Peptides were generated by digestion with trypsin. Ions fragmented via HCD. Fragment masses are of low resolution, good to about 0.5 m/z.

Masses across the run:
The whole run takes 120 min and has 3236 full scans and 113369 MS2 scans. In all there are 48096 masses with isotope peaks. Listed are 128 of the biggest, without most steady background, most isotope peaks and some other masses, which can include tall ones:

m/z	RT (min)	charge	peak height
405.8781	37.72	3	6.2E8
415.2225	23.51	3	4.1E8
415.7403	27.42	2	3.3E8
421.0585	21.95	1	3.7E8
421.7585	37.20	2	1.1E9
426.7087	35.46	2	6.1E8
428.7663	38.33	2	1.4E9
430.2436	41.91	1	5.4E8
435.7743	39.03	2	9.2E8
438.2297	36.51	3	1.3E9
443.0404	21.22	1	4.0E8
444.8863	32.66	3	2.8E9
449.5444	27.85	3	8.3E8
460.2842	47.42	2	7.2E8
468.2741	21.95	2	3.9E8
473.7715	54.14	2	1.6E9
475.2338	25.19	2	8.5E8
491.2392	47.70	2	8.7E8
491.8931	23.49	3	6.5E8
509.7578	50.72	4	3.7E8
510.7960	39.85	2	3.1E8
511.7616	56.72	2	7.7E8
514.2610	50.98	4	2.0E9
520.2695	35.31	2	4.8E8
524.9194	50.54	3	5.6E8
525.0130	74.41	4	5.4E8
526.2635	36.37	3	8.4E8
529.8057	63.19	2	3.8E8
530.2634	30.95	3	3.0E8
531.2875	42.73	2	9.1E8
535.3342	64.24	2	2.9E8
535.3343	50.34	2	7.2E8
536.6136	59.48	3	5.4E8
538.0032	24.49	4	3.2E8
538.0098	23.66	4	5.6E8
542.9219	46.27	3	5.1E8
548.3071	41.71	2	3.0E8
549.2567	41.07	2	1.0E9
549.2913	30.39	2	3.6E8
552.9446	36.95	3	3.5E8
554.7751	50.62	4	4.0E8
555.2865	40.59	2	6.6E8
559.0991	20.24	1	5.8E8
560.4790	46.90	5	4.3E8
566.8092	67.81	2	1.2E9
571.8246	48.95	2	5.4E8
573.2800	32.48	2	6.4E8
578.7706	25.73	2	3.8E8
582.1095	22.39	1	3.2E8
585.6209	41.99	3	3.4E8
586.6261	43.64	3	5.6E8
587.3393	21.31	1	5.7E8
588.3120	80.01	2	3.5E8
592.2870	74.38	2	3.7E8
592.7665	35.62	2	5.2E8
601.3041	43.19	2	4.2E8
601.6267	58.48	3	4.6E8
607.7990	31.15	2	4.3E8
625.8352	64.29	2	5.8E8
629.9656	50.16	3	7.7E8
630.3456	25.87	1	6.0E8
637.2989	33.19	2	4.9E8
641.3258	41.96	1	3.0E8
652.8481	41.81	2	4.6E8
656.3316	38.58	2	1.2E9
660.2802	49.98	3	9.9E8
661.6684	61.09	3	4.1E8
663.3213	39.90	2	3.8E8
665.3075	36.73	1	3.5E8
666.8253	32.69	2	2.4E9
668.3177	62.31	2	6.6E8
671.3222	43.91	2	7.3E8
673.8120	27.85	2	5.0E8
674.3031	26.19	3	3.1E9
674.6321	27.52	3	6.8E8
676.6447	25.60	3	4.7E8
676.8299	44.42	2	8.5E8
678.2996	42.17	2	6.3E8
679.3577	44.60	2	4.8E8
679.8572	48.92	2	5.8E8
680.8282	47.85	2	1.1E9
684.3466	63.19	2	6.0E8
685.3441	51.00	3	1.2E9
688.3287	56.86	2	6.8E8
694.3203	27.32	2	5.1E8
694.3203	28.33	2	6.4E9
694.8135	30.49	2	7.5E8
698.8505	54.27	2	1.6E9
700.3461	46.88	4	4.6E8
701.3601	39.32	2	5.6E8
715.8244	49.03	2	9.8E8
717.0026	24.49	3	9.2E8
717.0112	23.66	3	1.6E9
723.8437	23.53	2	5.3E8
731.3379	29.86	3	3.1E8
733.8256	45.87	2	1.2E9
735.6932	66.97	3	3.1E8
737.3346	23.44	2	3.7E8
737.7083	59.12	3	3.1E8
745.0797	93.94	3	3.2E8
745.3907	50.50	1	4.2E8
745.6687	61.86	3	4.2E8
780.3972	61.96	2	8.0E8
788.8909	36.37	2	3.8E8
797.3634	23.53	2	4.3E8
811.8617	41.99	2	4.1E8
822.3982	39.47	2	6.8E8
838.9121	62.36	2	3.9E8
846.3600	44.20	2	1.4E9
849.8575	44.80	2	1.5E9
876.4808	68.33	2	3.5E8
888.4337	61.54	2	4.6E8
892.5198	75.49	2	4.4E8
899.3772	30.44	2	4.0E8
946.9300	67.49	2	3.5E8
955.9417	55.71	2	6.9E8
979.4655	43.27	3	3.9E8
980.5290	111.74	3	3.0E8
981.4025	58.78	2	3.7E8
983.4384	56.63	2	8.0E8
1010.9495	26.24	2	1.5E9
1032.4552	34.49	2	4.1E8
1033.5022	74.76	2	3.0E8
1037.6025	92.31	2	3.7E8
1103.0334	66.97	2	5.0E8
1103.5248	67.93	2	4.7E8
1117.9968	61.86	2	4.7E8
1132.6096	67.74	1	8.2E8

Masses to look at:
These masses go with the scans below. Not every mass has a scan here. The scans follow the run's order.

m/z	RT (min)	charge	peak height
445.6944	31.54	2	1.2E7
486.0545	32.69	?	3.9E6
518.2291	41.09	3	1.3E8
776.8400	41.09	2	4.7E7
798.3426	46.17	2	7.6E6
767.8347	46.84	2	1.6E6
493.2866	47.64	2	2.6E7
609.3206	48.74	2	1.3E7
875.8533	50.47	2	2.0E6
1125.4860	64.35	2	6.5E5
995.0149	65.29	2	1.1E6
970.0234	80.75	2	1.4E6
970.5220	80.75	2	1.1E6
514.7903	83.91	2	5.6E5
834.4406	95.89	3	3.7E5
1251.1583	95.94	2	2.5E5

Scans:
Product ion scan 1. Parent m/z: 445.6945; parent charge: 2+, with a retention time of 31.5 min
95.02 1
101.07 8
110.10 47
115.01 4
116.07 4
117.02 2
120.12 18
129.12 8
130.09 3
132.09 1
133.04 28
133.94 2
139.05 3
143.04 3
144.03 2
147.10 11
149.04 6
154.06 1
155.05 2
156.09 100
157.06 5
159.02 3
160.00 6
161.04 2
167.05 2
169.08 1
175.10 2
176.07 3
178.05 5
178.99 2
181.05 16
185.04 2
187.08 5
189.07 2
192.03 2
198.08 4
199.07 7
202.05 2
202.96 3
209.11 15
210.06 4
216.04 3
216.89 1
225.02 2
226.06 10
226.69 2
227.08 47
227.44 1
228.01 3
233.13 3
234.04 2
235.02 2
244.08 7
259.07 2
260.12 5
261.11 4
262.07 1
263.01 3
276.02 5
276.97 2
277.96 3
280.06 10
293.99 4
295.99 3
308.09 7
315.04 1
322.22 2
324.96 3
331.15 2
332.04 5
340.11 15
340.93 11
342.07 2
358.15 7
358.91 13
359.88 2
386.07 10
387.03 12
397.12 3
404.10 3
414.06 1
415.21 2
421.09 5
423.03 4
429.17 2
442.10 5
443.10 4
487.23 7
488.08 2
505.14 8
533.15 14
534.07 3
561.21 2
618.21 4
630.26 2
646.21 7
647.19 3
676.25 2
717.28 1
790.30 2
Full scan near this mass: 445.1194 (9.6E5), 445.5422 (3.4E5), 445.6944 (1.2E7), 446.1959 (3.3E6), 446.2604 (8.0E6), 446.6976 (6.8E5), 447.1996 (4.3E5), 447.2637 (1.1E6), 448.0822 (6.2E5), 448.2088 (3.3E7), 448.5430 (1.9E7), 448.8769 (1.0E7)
Peptide matches:
1. QDC[Carbamidomethyl]FLAH [0.99]
Annotation:
  101.07 a1
  110.10 H immonium
  120.12 F immonium
  156.09 y1
  209.11 y2-H2O
  216.04 a2
  226.06 b2-H2O
  227.08 y2
  244.08 b2
  340.11 y3
  386.07 b3-H2O
  387.03 b3-NH3
  404.10 b3
  487.23 y4
  488.08 y4 13C
  533.15 b4-H2O
  646.21 b5-H2O

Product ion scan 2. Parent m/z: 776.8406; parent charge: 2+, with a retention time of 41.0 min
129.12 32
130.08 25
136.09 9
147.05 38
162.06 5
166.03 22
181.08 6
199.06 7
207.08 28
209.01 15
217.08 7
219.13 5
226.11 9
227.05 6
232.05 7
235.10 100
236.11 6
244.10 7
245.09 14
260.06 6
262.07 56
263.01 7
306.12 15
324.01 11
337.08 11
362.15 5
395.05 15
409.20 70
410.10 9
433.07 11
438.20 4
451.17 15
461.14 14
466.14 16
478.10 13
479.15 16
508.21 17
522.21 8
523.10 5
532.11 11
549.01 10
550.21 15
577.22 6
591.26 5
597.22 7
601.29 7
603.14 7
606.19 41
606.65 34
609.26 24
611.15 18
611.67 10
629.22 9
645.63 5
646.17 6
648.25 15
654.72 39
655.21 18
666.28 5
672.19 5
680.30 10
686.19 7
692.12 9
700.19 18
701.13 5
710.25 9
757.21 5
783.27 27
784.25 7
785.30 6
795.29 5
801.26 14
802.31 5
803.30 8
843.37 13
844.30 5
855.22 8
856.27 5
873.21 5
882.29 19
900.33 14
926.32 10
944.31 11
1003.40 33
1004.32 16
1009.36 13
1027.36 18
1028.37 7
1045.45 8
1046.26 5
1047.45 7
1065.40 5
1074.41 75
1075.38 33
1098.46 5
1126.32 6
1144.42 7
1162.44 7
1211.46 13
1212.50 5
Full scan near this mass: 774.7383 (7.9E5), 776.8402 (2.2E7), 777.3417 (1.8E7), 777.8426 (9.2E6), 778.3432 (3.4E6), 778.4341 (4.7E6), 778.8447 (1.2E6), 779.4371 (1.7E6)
Peptide matches:
1. EDPHAC[Carbamidomethyl]YATVFDK [0.99]
Annotation:
  129.12 y1-H2O
  136.09 Y immonium
  147.05 y1
  217.08 a2
  244.10 y2-H2O
  245.09 b2 or y2-NH3
  262.07 y2
  324.01 b3-H2O
  409.20 y3
  410.10 y3 13C
  451.17 a4
  461.14 b4-H2O
  479.15 b4
  508.21 y4
  522.21 a5
  532.11 b5-H2O
  550.21 b5
  591.26 y5-H2O
  606.19 y10++
  609.26 y5
  654.72 y11++
  680.30 y6
  692.12 b6-H2O
  710.25 b6
  843.37 y7
  844.30 y7 13C
  855.22 b7-H2O
  856.27 b7-H2O 13C
  873.21 b7
  926.32 b8-H2O
  944.31 b8
  1003.40 y8
  1004.32 y8 13C
  1027.36 b9-H2O
  1028.37 b9-H2O 13C
  1045.45 b9
  1046.26 b9 13C
  1074.41 y9
  1075.38 y9 13C
  1126.32 b10-H2O
  1144.42 b10
  1211.46 y10
  1212.50 y10 13C

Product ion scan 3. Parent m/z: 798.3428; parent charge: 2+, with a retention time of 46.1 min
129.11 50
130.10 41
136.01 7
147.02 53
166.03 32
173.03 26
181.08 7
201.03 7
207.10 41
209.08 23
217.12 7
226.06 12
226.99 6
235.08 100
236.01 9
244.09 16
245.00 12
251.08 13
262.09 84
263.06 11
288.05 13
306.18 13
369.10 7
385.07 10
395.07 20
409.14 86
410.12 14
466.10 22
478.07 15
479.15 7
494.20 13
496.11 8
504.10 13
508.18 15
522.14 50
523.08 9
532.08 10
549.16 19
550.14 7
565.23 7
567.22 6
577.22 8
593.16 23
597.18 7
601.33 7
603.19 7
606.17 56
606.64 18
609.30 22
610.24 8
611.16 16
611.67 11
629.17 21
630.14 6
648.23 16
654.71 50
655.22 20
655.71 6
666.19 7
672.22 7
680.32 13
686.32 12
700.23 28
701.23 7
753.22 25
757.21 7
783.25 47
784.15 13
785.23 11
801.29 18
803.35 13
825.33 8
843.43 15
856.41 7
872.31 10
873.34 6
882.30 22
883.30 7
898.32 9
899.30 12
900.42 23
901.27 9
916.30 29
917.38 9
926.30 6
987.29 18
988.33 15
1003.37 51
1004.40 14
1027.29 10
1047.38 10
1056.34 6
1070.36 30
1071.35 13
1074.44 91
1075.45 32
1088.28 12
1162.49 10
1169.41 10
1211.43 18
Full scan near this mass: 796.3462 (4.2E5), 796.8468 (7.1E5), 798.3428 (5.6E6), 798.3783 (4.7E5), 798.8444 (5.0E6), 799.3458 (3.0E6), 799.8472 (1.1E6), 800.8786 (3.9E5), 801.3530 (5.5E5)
Relative to scan 2, this peptide measures about 43.00 Da heavier. The peaks in common include that scan's y5, y6, y7, y8, y9, y10, y10++ and y11++. Shifted by that mass: that scan's b4 to 522.14, b5 to 593.16, b6 to 753.22, b7 to 916.30, b8 to 987.29.
Peptide matches:
1. [Carbamyl]-EDPHAC[Carbamidomethyl]YATVFDK [0.90]
Annotation:
  129.11 y1-H2O
  136.01 Y immonium
  147.02 y1
  173.03 b1
  244.09 y2-H2O
  262.09 y2
  288.05 b2
  385.07 b3
  409.14 y3
  410.12 y3 13C
  494.20 a4
  504.10 b4-H2O
  508.18 y4
  522.14 b4
  523.08 b4 13C
  565.23 a5
  593.16 b5
  597.18 y10-H2O++
  606.17 y10++
  609.30 y5
  610.24 y5 13C
  654.71 y11++
  680.32 y6
  753.22 b6
  825.33 y7-H2O
  843.43 y7
  898.32 b7-H2O
  916.30 b7
  917.38 b7 13C
  987.29 b8
  1003.37 y8
  1004.40 y8 13C
  1056.34 y9-H2O
  1070.36 b9-H2O
  1071.35 b9-H2O 13C
  1074.44 y9
  1075.45 y9 13C
  1088.28 b9
  1169.41 b10-H2O
  1211.43 y10

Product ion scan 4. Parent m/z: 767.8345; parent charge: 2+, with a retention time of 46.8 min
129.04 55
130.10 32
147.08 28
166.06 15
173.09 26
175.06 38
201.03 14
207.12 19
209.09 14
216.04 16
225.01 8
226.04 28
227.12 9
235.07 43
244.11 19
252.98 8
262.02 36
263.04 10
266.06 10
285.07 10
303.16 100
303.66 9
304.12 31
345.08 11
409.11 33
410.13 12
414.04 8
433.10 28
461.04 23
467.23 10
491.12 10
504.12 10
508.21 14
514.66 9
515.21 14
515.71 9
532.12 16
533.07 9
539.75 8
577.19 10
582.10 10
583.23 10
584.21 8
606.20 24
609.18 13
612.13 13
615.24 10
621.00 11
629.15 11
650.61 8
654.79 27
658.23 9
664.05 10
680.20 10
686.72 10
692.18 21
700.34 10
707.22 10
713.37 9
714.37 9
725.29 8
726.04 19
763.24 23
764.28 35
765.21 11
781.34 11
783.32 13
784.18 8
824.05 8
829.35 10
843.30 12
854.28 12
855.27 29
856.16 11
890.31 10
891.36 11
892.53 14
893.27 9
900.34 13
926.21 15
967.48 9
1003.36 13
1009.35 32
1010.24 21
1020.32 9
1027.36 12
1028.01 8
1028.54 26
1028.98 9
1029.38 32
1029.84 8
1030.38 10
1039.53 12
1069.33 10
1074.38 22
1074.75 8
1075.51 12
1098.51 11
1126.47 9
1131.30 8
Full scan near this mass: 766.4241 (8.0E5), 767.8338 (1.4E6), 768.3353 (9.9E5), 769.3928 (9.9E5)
Peptide matches:
1. E[Dehydrated]DPHAC[Carbamidomethyl]YATVFDK [0.50]
2. ED[Dehydrated]PHAC[Carbamidomethyl]YATVFDK [0.40]
These differ only in where the modification sits.
Annotation, taking the likeliest candidate:
  129.04 y1-H2O
  147.08 y1
  262.02 y2
  409.11 y3
  410.13 y3 13C
  433.10 a4
  461.04 b4
  491.12 y4-NH3
  504.12 a5
  508.21 y4
  532.12 b5
  606.20 y10++
  609.18 y5
  654.79 y11++
  680.20 y6
  692.18 b6
  843.30 y7
  855.27 b7
  856.16 b7 13C
  926.21 b8
  1003.36 y8
  1009.35 b9-H2O
  1010.24 b9-H2O 13C
  1027.36 b9
  1074.38 y9
  1126.47 b10

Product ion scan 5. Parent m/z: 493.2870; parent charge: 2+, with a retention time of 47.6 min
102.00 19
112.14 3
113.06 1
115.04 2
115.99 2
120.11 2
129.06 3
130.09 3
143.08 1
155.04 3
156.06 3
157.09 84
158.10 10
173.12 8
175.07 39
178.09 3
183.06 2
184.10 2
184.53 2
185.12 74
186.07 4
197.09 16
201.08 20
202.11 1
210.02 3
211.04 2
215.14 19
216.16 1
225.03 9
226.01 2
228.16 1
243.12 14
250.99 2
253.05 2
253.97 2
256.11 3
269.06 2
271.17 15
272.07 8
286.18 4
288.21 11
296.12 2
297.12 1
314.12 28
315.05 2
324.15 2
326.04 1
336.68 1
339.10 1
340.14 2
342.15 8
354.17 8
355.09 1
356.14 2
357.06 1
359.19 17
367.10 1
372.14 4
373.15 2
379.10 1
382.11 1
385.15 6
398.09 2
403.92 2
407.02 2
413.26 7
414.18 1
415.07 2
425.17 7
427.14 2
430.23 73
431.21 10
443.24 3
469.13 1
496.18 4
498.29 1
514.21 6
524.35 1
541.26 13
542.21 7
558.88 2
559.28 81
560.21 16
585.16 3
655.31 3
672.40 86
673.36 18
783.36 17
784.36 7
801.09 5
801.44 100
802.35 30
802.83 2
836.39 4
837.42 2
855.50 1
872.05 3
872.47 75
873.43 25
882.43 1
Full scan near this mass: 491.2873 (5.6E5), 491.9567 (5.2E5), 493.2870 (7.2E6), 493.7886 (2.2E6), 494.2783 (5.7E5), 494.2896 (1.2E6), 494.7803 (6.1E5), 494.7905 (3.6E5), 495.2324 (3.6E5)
Peptide matches:
1. LAELEAALR [0.99]
Annotation:
  157.09 a2 or y1-H2O
  175.07 y1
  185.12 b2
  271.17 y2-NH3 or y5-H2O++
  286.18 a3
  288.21 y2
  296.12 b3-H2O
  314.12 b3
  342.15 y3-NH3
  359.19 y3
  413.26 y4-NH3
  414.18 y4-NH3 13C
  430.23 y4
  431.21 y4 13C
  541.26 y5-H2O
  559.28 y5
  560.21 y5 13C
  655.31 y6-NH3
  672.40 y6
  673.36 y6 13C
  783.36 y7-H2O
  801.44 y7
  802.35 y7 13C
  872.47 y8
  873.43 y8 13C

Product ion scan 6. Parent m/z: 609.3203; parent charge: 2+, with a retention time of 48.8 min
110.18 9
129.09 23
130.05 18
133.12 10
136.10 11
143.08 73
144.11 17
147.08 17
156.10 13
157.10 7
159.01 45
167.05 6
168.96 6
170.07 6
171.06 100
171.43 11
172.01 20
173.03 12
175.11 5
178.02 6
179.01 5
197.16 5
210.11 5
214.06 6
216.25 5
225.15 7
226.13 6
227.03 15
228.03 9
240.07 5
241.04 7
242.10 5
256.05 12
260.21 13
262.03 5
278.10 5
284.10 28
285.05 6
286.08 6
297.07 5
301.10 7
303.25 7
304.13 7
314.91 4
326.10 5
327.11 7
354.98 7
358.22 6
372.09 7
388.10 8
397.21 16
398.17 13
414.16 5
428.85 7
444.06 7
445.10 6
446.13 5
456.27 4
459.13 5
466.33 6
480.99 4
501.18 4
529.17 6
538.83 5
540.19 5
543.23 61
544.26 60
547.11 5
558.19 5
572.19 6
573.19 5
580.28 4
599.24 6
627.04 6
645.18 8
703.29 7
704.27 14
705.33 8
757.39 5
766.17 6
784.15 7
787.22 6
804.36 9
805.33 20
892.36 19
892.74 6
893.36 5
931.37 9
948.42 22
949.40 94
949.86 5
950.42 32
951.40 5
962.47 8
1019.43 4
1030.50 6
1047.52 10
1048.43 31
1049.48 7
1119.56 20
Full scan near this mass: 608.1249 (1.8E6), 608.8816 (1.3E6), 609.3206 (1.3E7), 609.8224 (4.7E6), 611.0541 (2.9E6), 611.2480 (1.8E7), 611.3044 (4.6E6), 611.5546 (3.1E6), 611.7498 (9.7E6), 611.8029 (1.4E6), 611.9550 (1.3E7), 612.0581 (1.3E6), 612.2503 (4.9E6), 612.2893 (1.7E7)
Peptide matches:
1. VAVGSTC[Carbamidomethyl]PWLK [0.99]
Annotation:
  129.09 y1-H2O
  143.08 a2
  147.08 y1
  159.01 W immonium
  171.06 b2
  260.21 y2
  327.11 b4
  414.16 b5
  543.23 y4
  703.29 y5
  804.36 y6
  931.37 y8-NH3
  948.42 y8
  1030.50 y9-NH3
  1047.52 y9

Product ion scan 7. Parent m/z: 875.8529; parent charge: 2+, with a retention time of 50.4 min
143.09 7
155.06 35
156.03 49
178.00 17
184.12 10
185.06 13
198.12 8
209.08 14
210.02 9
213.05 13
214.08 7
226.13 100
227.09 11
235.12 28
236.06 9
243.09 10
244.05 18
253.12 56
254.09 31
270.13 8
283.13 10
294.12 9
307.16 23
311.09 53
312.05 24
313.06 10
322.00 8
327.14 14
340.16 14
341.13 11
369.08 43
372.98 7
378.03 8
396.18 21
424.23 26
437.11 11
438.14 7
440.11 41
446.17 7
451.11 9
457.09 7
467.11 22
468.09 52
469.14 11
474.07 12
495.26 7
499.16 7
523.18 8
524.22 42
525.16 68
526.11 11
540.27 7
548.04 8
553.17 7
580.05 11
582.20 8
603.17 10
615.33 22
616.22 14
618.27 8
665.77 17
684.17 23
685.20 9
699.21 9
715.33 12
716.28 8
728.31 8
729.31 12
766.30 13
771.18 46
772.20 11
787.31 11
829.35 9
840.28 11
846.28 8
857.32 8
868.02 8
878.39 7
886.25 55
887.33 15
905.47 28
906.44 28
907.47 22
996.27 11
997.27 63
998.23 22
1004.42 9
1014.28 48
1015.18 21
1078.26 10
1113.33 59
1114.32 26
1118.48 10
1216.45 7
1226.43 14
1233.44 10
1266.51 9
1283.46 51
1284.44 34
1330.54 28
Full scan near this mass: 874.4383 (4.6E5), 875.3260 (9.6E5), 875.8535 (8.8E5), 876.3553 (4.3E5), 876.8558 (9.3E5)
Peptide matches:
1. C[Pyro-carbamidomethyl]APGVGLVQDSC[Carbamidomethyl]GC[Carbamidomethyl]C[Carbamidomethyl]K [0.70]
2. anything else [0.30]
Annotation:
  294.12 b3-H2O
  307.16 y2
  312.05 b3
  369.08 b4
  440.11 a5
  467.11 y3
  468.09 b5
  469.14 b5 13C
  524.22 y4
  525.16 b6
  526.11 b6 13C
  684.17 y5
  685.20 y5 13C
  771.18 y6
  772.20 y6 13C
  886.25 y7
  887.33 y7 13C
  996.27 y8-H2O
  997.27 y8-NH3
  998.23 y8-NH3 13C
  1014.28 y8
  1015.18 y8 13C
  1113.33 y9
  1114.32 y9 13C
  1226.43 y10
  1266.51 b13-H2O
  1283.46 y11

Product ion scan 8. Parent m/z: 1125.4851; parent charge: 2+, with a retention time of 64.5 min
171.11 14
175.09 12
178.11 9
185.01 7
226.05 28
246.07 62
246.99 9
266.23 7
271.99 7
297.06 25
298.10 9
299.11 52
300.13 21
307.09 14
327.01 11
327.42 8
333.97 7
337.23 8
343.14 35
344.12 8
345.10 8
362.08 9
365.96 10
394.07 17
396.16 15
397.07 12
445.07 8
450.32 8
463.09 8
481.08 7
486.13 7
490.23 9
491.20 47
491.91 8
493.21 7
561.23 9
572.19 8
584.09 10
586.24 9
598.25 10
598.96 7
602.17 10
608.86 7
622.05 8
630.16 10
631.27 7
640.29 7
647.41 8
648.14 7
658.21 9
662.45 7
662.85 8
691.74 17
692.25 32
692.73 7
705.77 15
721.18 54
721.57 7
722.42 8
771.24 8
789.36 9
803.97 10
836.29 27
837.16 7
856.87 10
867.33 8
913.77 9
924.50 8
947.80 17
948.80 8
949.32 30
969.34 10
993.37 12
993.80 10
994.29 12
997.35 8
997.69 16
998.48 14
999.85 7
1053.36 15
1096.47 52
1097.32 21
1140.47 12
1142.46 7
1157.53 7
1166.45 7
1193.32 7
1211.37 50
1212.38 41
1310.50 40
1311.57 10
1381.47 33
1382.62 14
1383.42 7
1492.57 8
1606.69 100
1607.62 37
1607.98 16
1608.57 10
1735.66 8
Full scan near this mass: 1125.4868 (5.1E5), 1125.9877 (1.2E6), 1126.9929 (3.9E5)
Peptide matches:
1. YYSTEPQAVDFLDC[Carbamidomethyl]AEDAR [0.99]
Annotation:
  175.09 y1
  246.07 y2
  299.11 a2
  327.01 b2
  343.14 y3-H2O
  396.16 b3-H2O
  490.23 y4
  561.23 y5
  721.18 y6
  803.97 y14++
  836.29 y7
  837.16 y7 13C
  949.32 y8
  1096.47 y9
  1097.32 y9 13C
  1193.32 y10-H2O
  1211.37 y10
  1212.38 y10 13C
  1310.50 y11
  1311.57 y11 13C
  1381.47 y12
  1382.62 y12 13C
  1492.57 y13-NH3
  1606.69 y14
  1607.62 y14 13C
  1735.66 y15

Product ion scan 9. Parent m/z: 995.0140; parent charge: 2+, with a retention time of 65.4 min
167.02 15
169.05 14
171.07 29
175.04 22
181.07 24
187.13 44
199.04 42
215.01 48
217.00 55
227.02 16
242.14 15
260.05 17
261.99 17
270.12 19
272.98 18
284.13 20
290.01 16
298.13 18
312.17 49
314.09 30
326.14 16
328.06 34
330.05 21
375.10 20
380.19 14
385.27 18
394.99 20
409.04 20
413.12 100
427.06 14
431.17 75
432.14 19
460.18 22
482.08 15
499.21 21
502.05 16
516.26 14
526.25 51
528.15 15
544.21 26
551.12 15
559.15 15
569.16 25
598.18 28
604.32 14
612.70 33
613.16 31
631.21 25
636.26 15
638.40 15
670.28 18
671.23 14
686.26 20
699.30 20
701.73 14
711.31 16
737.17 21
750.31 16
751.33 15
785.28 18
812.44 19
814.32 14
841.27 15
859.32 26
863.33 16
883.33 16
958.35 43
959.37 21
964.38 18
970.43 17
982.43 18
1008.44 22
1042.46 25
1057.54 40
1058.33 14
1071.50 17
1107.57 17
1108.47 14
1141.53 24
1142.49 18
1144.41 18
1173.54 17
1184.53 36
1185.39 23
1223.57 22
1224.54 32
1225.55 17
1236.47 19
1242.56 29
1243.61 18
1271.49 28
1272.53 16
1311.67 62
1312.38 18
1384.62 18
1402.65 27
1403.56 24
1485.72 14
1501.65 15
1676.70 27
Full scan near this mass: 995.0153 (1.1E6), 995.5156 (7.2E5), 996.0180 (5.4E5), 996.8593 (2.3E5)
Peptide matches:
1. DTLTISGKPEVTC[Carbamidomethyl]VVVDVG [0.99]
Annotation:
  175.04 y2
  199.04 b2-H2O
  217.00 b2
  290.01 y3
  312.17 b3-H2O
  330.05 b3
  413.12 b4-H2O
  431.17 b4
  432.14 b4 13C
  516.26 a5
  526.25 b5-H2O
  544.21 b5
  613.16 b6-H2O
  631.21 b6
  670.28 b7-H2O
  1042.46 b10
  1141.53 b11
  1142.49 b11 13C
  1173.54 y11
  1224.54 b12-H2O
  1242.56 b12
  1243.61 b12 13C
  1384.62 b13-H2O
  1402.65 b13
  1403.56 b13 13C
  1501.65 b14

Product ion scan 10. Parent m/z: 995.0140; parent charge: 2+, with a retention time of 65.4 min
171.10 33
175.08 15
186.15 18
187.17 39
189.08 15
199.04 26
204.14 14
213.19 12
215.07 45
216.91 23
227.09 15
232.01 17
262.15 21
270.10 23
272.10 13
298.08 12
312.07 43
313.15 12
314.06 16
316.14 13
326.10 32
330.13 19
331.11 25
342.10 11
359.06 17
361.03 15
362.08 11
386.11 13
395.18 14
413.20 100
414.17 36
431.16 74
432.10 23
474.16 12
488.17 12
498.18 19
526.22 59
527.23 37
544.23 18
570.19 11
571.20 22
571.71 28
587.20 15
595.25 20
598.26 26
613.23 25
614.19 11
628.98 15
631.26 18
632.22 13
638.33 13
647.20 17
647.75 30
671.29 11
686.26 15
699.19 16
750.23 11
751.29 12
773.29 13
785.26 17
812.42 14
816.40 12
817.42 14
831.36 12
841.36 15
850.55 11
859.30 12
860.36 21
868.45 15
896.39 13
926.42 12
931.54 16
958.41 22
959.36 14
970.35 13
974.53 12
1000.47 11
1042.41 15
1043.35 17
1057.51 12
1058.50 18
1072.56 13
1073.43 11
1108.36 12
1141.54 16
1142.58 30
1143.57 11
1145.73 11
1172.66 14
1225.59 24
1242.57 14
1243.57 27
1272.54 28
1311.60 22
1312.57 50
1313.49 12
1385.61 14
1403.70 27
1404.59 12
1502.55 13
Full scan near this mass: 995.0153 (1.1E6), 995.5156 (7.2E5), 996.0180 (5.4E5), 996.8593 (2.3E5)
Same precursor as scan 9 and at about the same time. Shared peaks include scan 9's b3, b4, b5, b6, b10, b11, b12 and y2.
Peptide matches:
1. DTLTISGKPEVTC[Carbamidomethyl]VVVDVG [0.99]
Annotation:
  175.08 y2
  189.08 a2
  199.04 b2-H2O
  216.91 b2
  272.10 y3-H2O
  312.07 b3-H2O
  330.13 b3
  413.20 b4-H2O
  414.17 b4-H2O 13C
  431.16 b4
  432.10 b4 13C
  488.17 y5
  526.22 b5-H2O
  544.23 b5
  587.20 y6
  613.23 b6-H2O
  614.19 b6-H2O 13C
  631.26 b6
  816.40 b8
  896.39 b9-NH3
  1042.41 b10
  1058.50 y10-H2O
  1141.54 b11
  1225.59 b12-NH3
  1242.57 b12
  1385.61 b13-NH3

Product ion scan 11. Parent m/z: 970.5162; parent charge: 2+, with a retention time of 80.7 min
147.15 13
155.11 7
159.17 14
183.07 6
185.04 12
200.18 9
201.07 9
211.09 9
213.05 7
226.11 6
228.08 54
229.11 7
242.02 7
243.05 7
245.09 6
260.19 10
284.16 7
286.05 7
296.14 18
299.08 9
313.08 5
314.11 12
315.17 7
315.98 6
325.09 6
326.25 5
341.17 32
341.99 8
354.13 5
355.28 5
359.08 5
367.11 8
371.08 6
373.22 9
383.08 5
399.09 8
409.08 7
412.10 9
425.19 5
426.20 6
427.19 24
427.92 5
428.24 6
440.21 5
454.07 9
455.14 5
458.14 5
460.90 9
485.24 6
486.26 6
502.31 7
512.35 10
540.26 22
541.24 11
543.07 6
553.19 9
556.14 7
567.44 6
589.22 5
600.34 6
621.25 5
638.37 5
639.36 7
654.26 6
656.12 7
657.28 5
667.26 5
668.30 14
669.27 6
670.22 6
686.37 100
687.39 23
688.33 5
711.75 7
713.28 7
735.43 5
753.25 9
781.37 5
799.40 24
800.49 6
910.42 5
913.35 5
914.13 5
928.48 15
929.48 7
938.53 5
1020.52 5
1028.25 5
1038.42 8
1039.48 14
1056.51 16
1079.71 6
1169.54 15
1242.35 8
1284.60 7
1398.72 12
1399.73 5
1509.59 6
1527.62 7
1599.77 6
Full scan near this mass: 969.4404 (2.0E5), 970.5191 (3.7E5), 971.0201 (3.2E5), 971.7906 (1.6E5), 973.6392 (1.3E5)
Peptide matches:
1. LNLAEN[Deamidated]DLQELPSELLK [0.98]
Annotation:
  147.15 y1
  200.18 a2
  211.09 b2-NH3
  228.08 b2
  260.19 y2
  313.08 a3
  341.17 b3
  355.28 y3-H2O
  373.22 y3
  412.10 b4
  485.24 y4-NH3
  502.31 y4
  541.24 b5
  589.22 y5
  638.37 b6-H2O
  639.36 b6-NH3
  668.30 y6-H2O
  686.37 y6
  687.39 y6 13C
  753.25 b7-H2O
  781.37 y7-H2O
  799.40 y7
  910.42 y8-H2O
  928.48 y8
  929.48 y8 13C
  1039.48 y9-NH3
  1056.51 y9
  1169.54 y10
  1284.60 y11
  1599.77 y14

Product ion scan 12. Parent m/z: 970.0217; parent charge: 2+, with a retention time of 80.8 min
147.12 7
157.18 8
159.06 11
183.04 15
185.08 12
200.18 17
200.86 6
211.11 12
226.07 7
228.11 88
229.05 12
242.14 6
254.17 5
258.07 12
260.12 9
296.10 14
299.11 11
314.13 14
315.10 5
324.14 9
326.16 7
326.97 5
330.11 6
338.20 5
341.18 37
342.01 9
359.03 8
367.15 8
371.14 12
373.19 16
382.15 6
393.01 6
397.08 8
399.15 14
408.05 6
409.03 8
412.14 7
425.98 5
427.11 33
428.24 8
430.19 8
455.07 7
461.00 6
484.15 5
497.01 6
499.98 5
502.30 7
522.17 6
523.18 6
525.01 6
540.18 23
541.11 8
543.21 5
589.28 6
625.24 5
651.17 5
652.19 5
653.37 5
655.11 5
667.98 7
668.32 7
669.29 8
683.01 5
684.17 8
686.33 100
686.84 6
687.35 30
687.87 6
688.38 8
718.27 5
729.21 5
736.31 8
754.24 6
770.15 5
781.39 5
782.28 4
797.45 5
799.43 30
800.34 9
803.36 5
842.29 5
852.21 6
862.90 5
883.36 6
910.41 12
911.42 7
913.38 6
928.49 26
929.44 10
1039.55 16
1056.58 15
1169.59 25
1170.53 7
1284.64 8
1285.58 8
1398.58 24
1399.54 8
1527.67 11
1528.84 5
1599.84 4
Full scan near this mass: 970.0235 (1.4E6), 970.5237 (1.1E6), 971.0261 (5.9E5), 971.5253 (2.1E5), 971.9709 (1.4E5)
Relative to scan 11, the neutral mass is about 0.99 Da lighter. Shared peaks include that scan's y4, y5, y6, y7, y8, y9, y10 and y11.
Peptide matches:
1. LNLAENDLQELPSELLK [0.99]
Annotation:
  147.12 y1
  200.18 a2
  211.11 b2-NH3
  228.11 b2
  242.14 y2-H2O
  260.12 y2
  324.14 b3-NH3
  341.18 b3
  373.19 y3
  412.14 b4
  502.30 y4
  523.18 b5-H2O
  589.28 y5
  668.32 y6-H2O
  669.29 y6-NH3
  686.33 y6
  781.39 y7-H2O
  799.43 y7
  800.34 y7 13C
  883.36 b8
  910.41 y8-H2O
  913.38 y16++
  928.49 y8
  929.44 y8 13C
  1039.55 y9-NH3
  1056.58 y9
  1169.59 y10
  1170.53 y10 13C
  1284.64 y11
  1398.58 y12
  1399.54 y12 13C
  1527.67 y13
  1528.84 y13 13C

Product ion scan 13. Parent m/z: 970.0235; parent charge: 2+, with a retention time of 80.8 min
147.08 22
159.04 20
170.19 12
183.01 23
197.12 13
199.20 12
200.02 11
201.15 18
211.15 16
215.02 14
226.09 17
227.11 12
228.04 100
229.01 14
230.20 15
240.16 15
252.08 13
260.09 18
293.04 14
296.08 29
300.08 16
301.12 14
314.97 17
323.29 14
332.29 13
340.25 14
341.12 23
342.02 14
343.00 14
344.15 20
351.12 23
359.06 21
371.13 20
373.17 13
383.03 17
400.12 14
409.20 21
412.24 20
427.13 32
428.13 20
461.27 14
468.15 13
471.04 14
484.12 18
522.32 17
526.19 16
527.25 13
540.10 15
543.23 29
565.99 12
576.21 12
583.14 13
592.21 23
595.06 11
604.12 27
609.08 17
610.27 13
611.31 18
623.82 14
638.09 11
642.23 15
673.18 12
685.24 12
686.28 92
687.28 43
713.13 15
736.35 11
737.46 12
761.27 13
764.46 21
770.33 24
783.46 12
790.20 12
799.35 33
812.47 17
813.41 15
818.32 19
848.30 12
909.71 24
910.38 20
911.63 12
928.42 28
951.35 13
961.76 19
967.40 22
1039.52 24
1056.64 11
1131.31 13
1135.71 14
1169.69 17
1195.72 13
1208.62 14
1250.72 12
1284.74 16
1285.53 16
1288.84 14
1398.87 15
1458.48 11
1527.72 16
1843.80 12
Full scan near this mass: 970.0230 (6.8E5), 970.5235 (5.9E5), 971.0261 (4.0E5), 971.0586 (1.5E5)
The same precursor as scan 12 and at about the same time. Recurring here: that scan's y3, y6, y7, y8, y9, y10, y11 and y13.
Peptide matches:
1. LNLAENDLQELPSELLK [0.99]
Annotation:
  147.08 y1
  228.04 b2
  260.09 y2
  341.12 b3
  373.17 y3
  412.24 b4
  686.28 y6
  687.28 y6 13C
  764.46 y13++
  770.33 b7
  799.35 y7
  928.42 y8
  1039.52 y9-NH3
  1056.64 y9
  1169.69 y10
  1284.74 y11
  1527.72 y13

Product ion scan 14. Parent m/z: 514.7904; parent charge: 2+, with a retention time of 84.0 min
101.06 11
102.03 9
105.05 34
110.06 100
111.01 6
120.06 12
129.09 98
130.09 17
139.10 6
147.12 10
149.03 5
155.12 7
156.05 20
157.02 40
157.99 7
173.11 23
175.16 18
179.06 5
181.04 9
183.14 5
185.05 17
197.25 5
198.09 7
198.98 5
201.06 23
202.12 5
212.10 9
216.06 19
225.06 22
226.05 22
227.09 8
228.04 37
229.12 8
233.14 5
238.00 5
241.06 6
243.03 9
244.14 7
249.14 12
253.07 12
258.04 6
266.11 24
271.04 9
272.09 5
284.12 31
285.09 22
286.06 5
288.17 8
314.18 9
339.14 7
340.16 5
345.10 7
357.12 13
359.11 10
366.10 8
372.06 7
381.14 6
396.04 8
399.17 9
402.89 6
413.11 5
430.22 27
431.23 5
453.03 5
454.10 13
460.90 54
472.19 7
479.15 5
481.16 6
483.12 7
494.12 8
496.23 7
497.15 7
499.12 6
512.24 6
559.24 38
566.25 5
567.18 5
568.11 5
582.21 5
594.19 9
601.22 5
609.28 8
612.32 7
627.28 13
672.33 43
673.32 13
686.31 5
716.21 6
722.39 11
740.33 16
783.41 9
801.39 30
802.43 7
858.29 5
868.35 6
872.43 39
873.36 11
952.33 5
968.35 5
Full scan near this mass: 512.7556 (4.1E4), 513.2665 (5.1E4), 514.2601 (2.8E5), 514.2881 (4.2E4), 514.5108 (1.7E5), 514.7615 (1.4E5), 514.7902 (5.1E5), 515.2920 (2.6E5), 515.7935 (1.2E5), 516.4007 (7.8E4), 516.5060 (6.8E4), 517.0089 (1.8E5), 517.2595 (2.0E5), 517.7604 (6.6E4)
Relative to scan 5, the neutral mass is about 43.01 Da heavier. Recurring here: that scan's y1, y2, y3, y4, y5, y6, y7 and y8. Moved by the same mass: scan 5's b2 to 228.04, b3 to 357.12.
Peptide matches:
1. [Carbamyl]-LAELEAALR [0.80]
2. anything else [0.20]
Annotation:
  129.09 a1
  157.02 b1
  175.16 y1
  228.04 b2
  288.17 y2
  339.14 b3-H2O
  357.12 b3
  359.11 y3
  430.22 y4
  431.23 y4 13C
  559.24 y5
  672.33 y6
  673.32 y6 13C
  783.41 y7-H2O
  801.39 y7
  802.43 y7 13C
  872.43 y8
  873.36 y8 13C

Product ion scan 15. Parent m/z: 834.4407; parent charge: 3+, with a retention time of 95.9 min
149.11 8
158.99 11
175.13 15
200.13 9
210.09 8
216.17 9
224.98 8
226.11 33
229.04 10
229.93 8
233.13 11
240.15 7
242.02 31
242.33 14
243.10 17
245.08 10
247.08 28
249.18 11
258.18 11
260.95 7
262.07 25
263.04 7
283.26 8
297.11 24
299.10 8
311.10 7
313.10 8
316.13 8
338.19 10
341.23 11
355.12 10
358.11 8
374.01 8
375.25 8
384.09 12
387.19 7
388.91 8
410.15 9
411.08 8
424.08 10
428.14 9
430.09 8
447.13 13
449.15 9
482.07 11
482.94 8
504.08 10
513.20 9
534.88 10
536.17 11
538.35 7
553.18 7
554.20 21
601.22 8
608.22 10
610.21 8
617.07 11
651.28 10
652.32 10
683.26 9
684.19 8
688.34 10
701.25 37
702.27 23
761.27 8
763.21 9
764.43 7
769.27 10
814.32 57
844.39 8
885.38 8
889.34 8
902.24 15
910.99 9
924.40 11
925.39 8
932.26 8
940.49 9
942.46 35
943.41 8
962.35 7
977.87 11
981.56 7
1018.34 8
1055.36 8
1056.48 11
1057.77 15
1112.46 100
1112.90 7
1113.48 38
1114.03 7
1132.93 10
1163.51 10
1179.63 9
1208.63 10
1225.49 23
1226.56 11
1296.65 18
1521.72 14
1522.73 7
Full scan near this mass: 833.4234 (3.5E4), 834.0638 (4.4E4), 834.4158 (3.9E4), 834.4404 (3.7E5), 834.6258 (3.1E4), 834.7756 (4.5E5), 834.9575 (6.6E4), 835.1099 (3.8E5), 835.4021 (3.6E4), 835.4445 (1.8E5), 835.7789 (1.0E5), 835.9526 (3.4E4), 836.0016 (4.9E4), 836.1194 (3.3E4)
Peptide matches:
1. LQVFYIESPQAIGLQLFYESR [0.99]
Annotation:
  175.13 y1
  224.98 b2-NH3
  242.02 b2
  245.08 y2-NH3
  262.07 y2
  313.10 a3
  341.23 b3
  374.01 y3-NH3
  536.17 y4-H2O
  554.20 y4
  651.28 b5
  683.26 y5-H2O
  701.25 y5
  761.27 y13++
  814.32 y6
  844.39 b15++
  924.40 y7-H2O
  942.46 y7
  943.41 y7 13C
  962.35 b8-H2O
  1055.36 y8
  1056.48 b18++
  1112.46 y9
  1225.49 y10
  1226.56 y10 13C
  1296.65 y11
  1521.72 y13
  1522.73 y13 13C

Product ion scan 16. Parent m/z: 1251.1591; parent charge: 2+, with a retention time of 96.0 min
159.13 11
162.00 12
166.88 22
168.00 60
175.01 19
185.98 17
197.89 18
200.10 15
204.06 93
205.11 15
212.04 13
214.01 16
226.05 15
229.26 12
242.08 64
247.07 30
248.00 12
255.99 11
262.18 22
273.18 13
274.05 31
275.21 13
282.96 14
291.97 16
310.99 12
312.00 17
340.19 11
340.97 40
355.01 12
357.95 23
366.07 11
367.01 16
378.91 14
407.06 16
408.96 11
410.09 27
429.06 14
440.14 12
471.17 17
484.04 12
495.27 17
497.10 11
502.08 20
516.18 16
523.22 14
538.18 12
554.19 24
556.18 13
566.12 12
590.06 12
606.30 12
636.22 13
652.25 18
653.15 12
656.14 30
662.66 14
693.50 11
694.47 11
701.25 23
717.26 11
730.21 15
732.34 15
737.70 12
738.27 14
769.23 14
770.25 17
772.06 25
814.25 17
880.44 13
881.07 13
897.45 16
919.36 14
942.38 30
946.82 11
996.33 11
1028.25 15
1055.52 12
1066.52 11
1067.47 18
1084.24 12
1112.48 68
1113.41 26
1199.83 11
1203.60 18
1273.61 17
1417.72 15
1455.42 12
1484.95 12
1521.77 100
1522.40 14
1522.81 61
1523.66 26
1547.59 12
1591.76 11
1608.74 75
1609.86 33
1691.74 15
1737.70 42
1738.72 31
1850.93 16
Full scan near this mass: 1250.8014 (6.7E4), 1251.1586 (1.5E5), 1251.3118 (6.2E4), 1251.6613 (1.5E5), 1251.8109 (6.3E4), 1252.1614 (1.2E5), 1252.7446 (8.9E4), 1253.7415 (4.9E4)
Same neutral mass as scan 15, at another charge and at about the same time. Recurring here: scan 15's y2, y4, y5, y6, y7, y8, y9 and y13.
Peptide matches:
1. LQVFYIESPQAIGLQLFYESR [0.99]
Annotation:
  175.01 y1
  214.01 a2
  242.08 b2
  262.18 y2
  340.97 b3
  471.17 b4-NH3
  554.19 y4
  701.25 y5
  814.25 y6
  942.38 y7
  1055.52 y8
  1112.48 y9
  1113.41 y9 13C
  1521.77 y13
  1591.76 y14-NH3
  1608.74 y14
  1609.86 y14 13C
  1737.70 y15
  1738.72 y15 13C
  1850.93 y16

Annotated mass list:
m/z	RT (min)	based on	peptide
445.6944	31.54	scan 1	QDC[Carbamidomethyl]FLAH
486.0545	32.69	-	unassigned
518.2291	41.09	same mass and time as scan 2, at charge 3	EDPHAC[Carbamidomethyl]YATVFDK
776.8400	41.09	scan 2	EDPHAC[Carbamidomethyl]YATVFDK
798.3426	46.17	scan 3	[Carbamyl]-EDPHAC[Carbamidomethyl]YATVFDK
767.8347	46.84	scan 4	E[Dehydrated]DPHAC[Carbamidomethyl]YATVFDK (site uncertain)
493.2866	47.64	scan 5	LAELEAALR
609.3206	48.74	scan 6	VAVGSTC[Carbamidomethyl]PWLK
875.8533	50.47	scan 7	C[Pyro-carbamidomethyl]APGVGLVQDSC[Carbamidomethyl]GC[Carbamidomethyl]C[Carbamidomethyl]K (uncertain)
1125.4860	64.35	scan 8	YYSTEPQAVDFLDC[Carbamidomethyl]AEDAR
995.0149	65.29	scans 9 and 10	DTLTISGKPEVTC[Carbamidomethyl]VVVDVG
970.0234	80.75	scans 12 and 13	LNLAENDLQELPSELLK
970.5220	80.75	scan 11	LNLAEN[Deamidated]DLQELPSELLK
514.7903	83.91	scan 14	[Carbamyl]-LAELEAALR (uncertain)
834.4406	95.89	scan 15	LQVFYIESPQAIGLQLFYESR
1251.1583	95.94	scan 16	LQVFYIESPQAIGLQLFYESR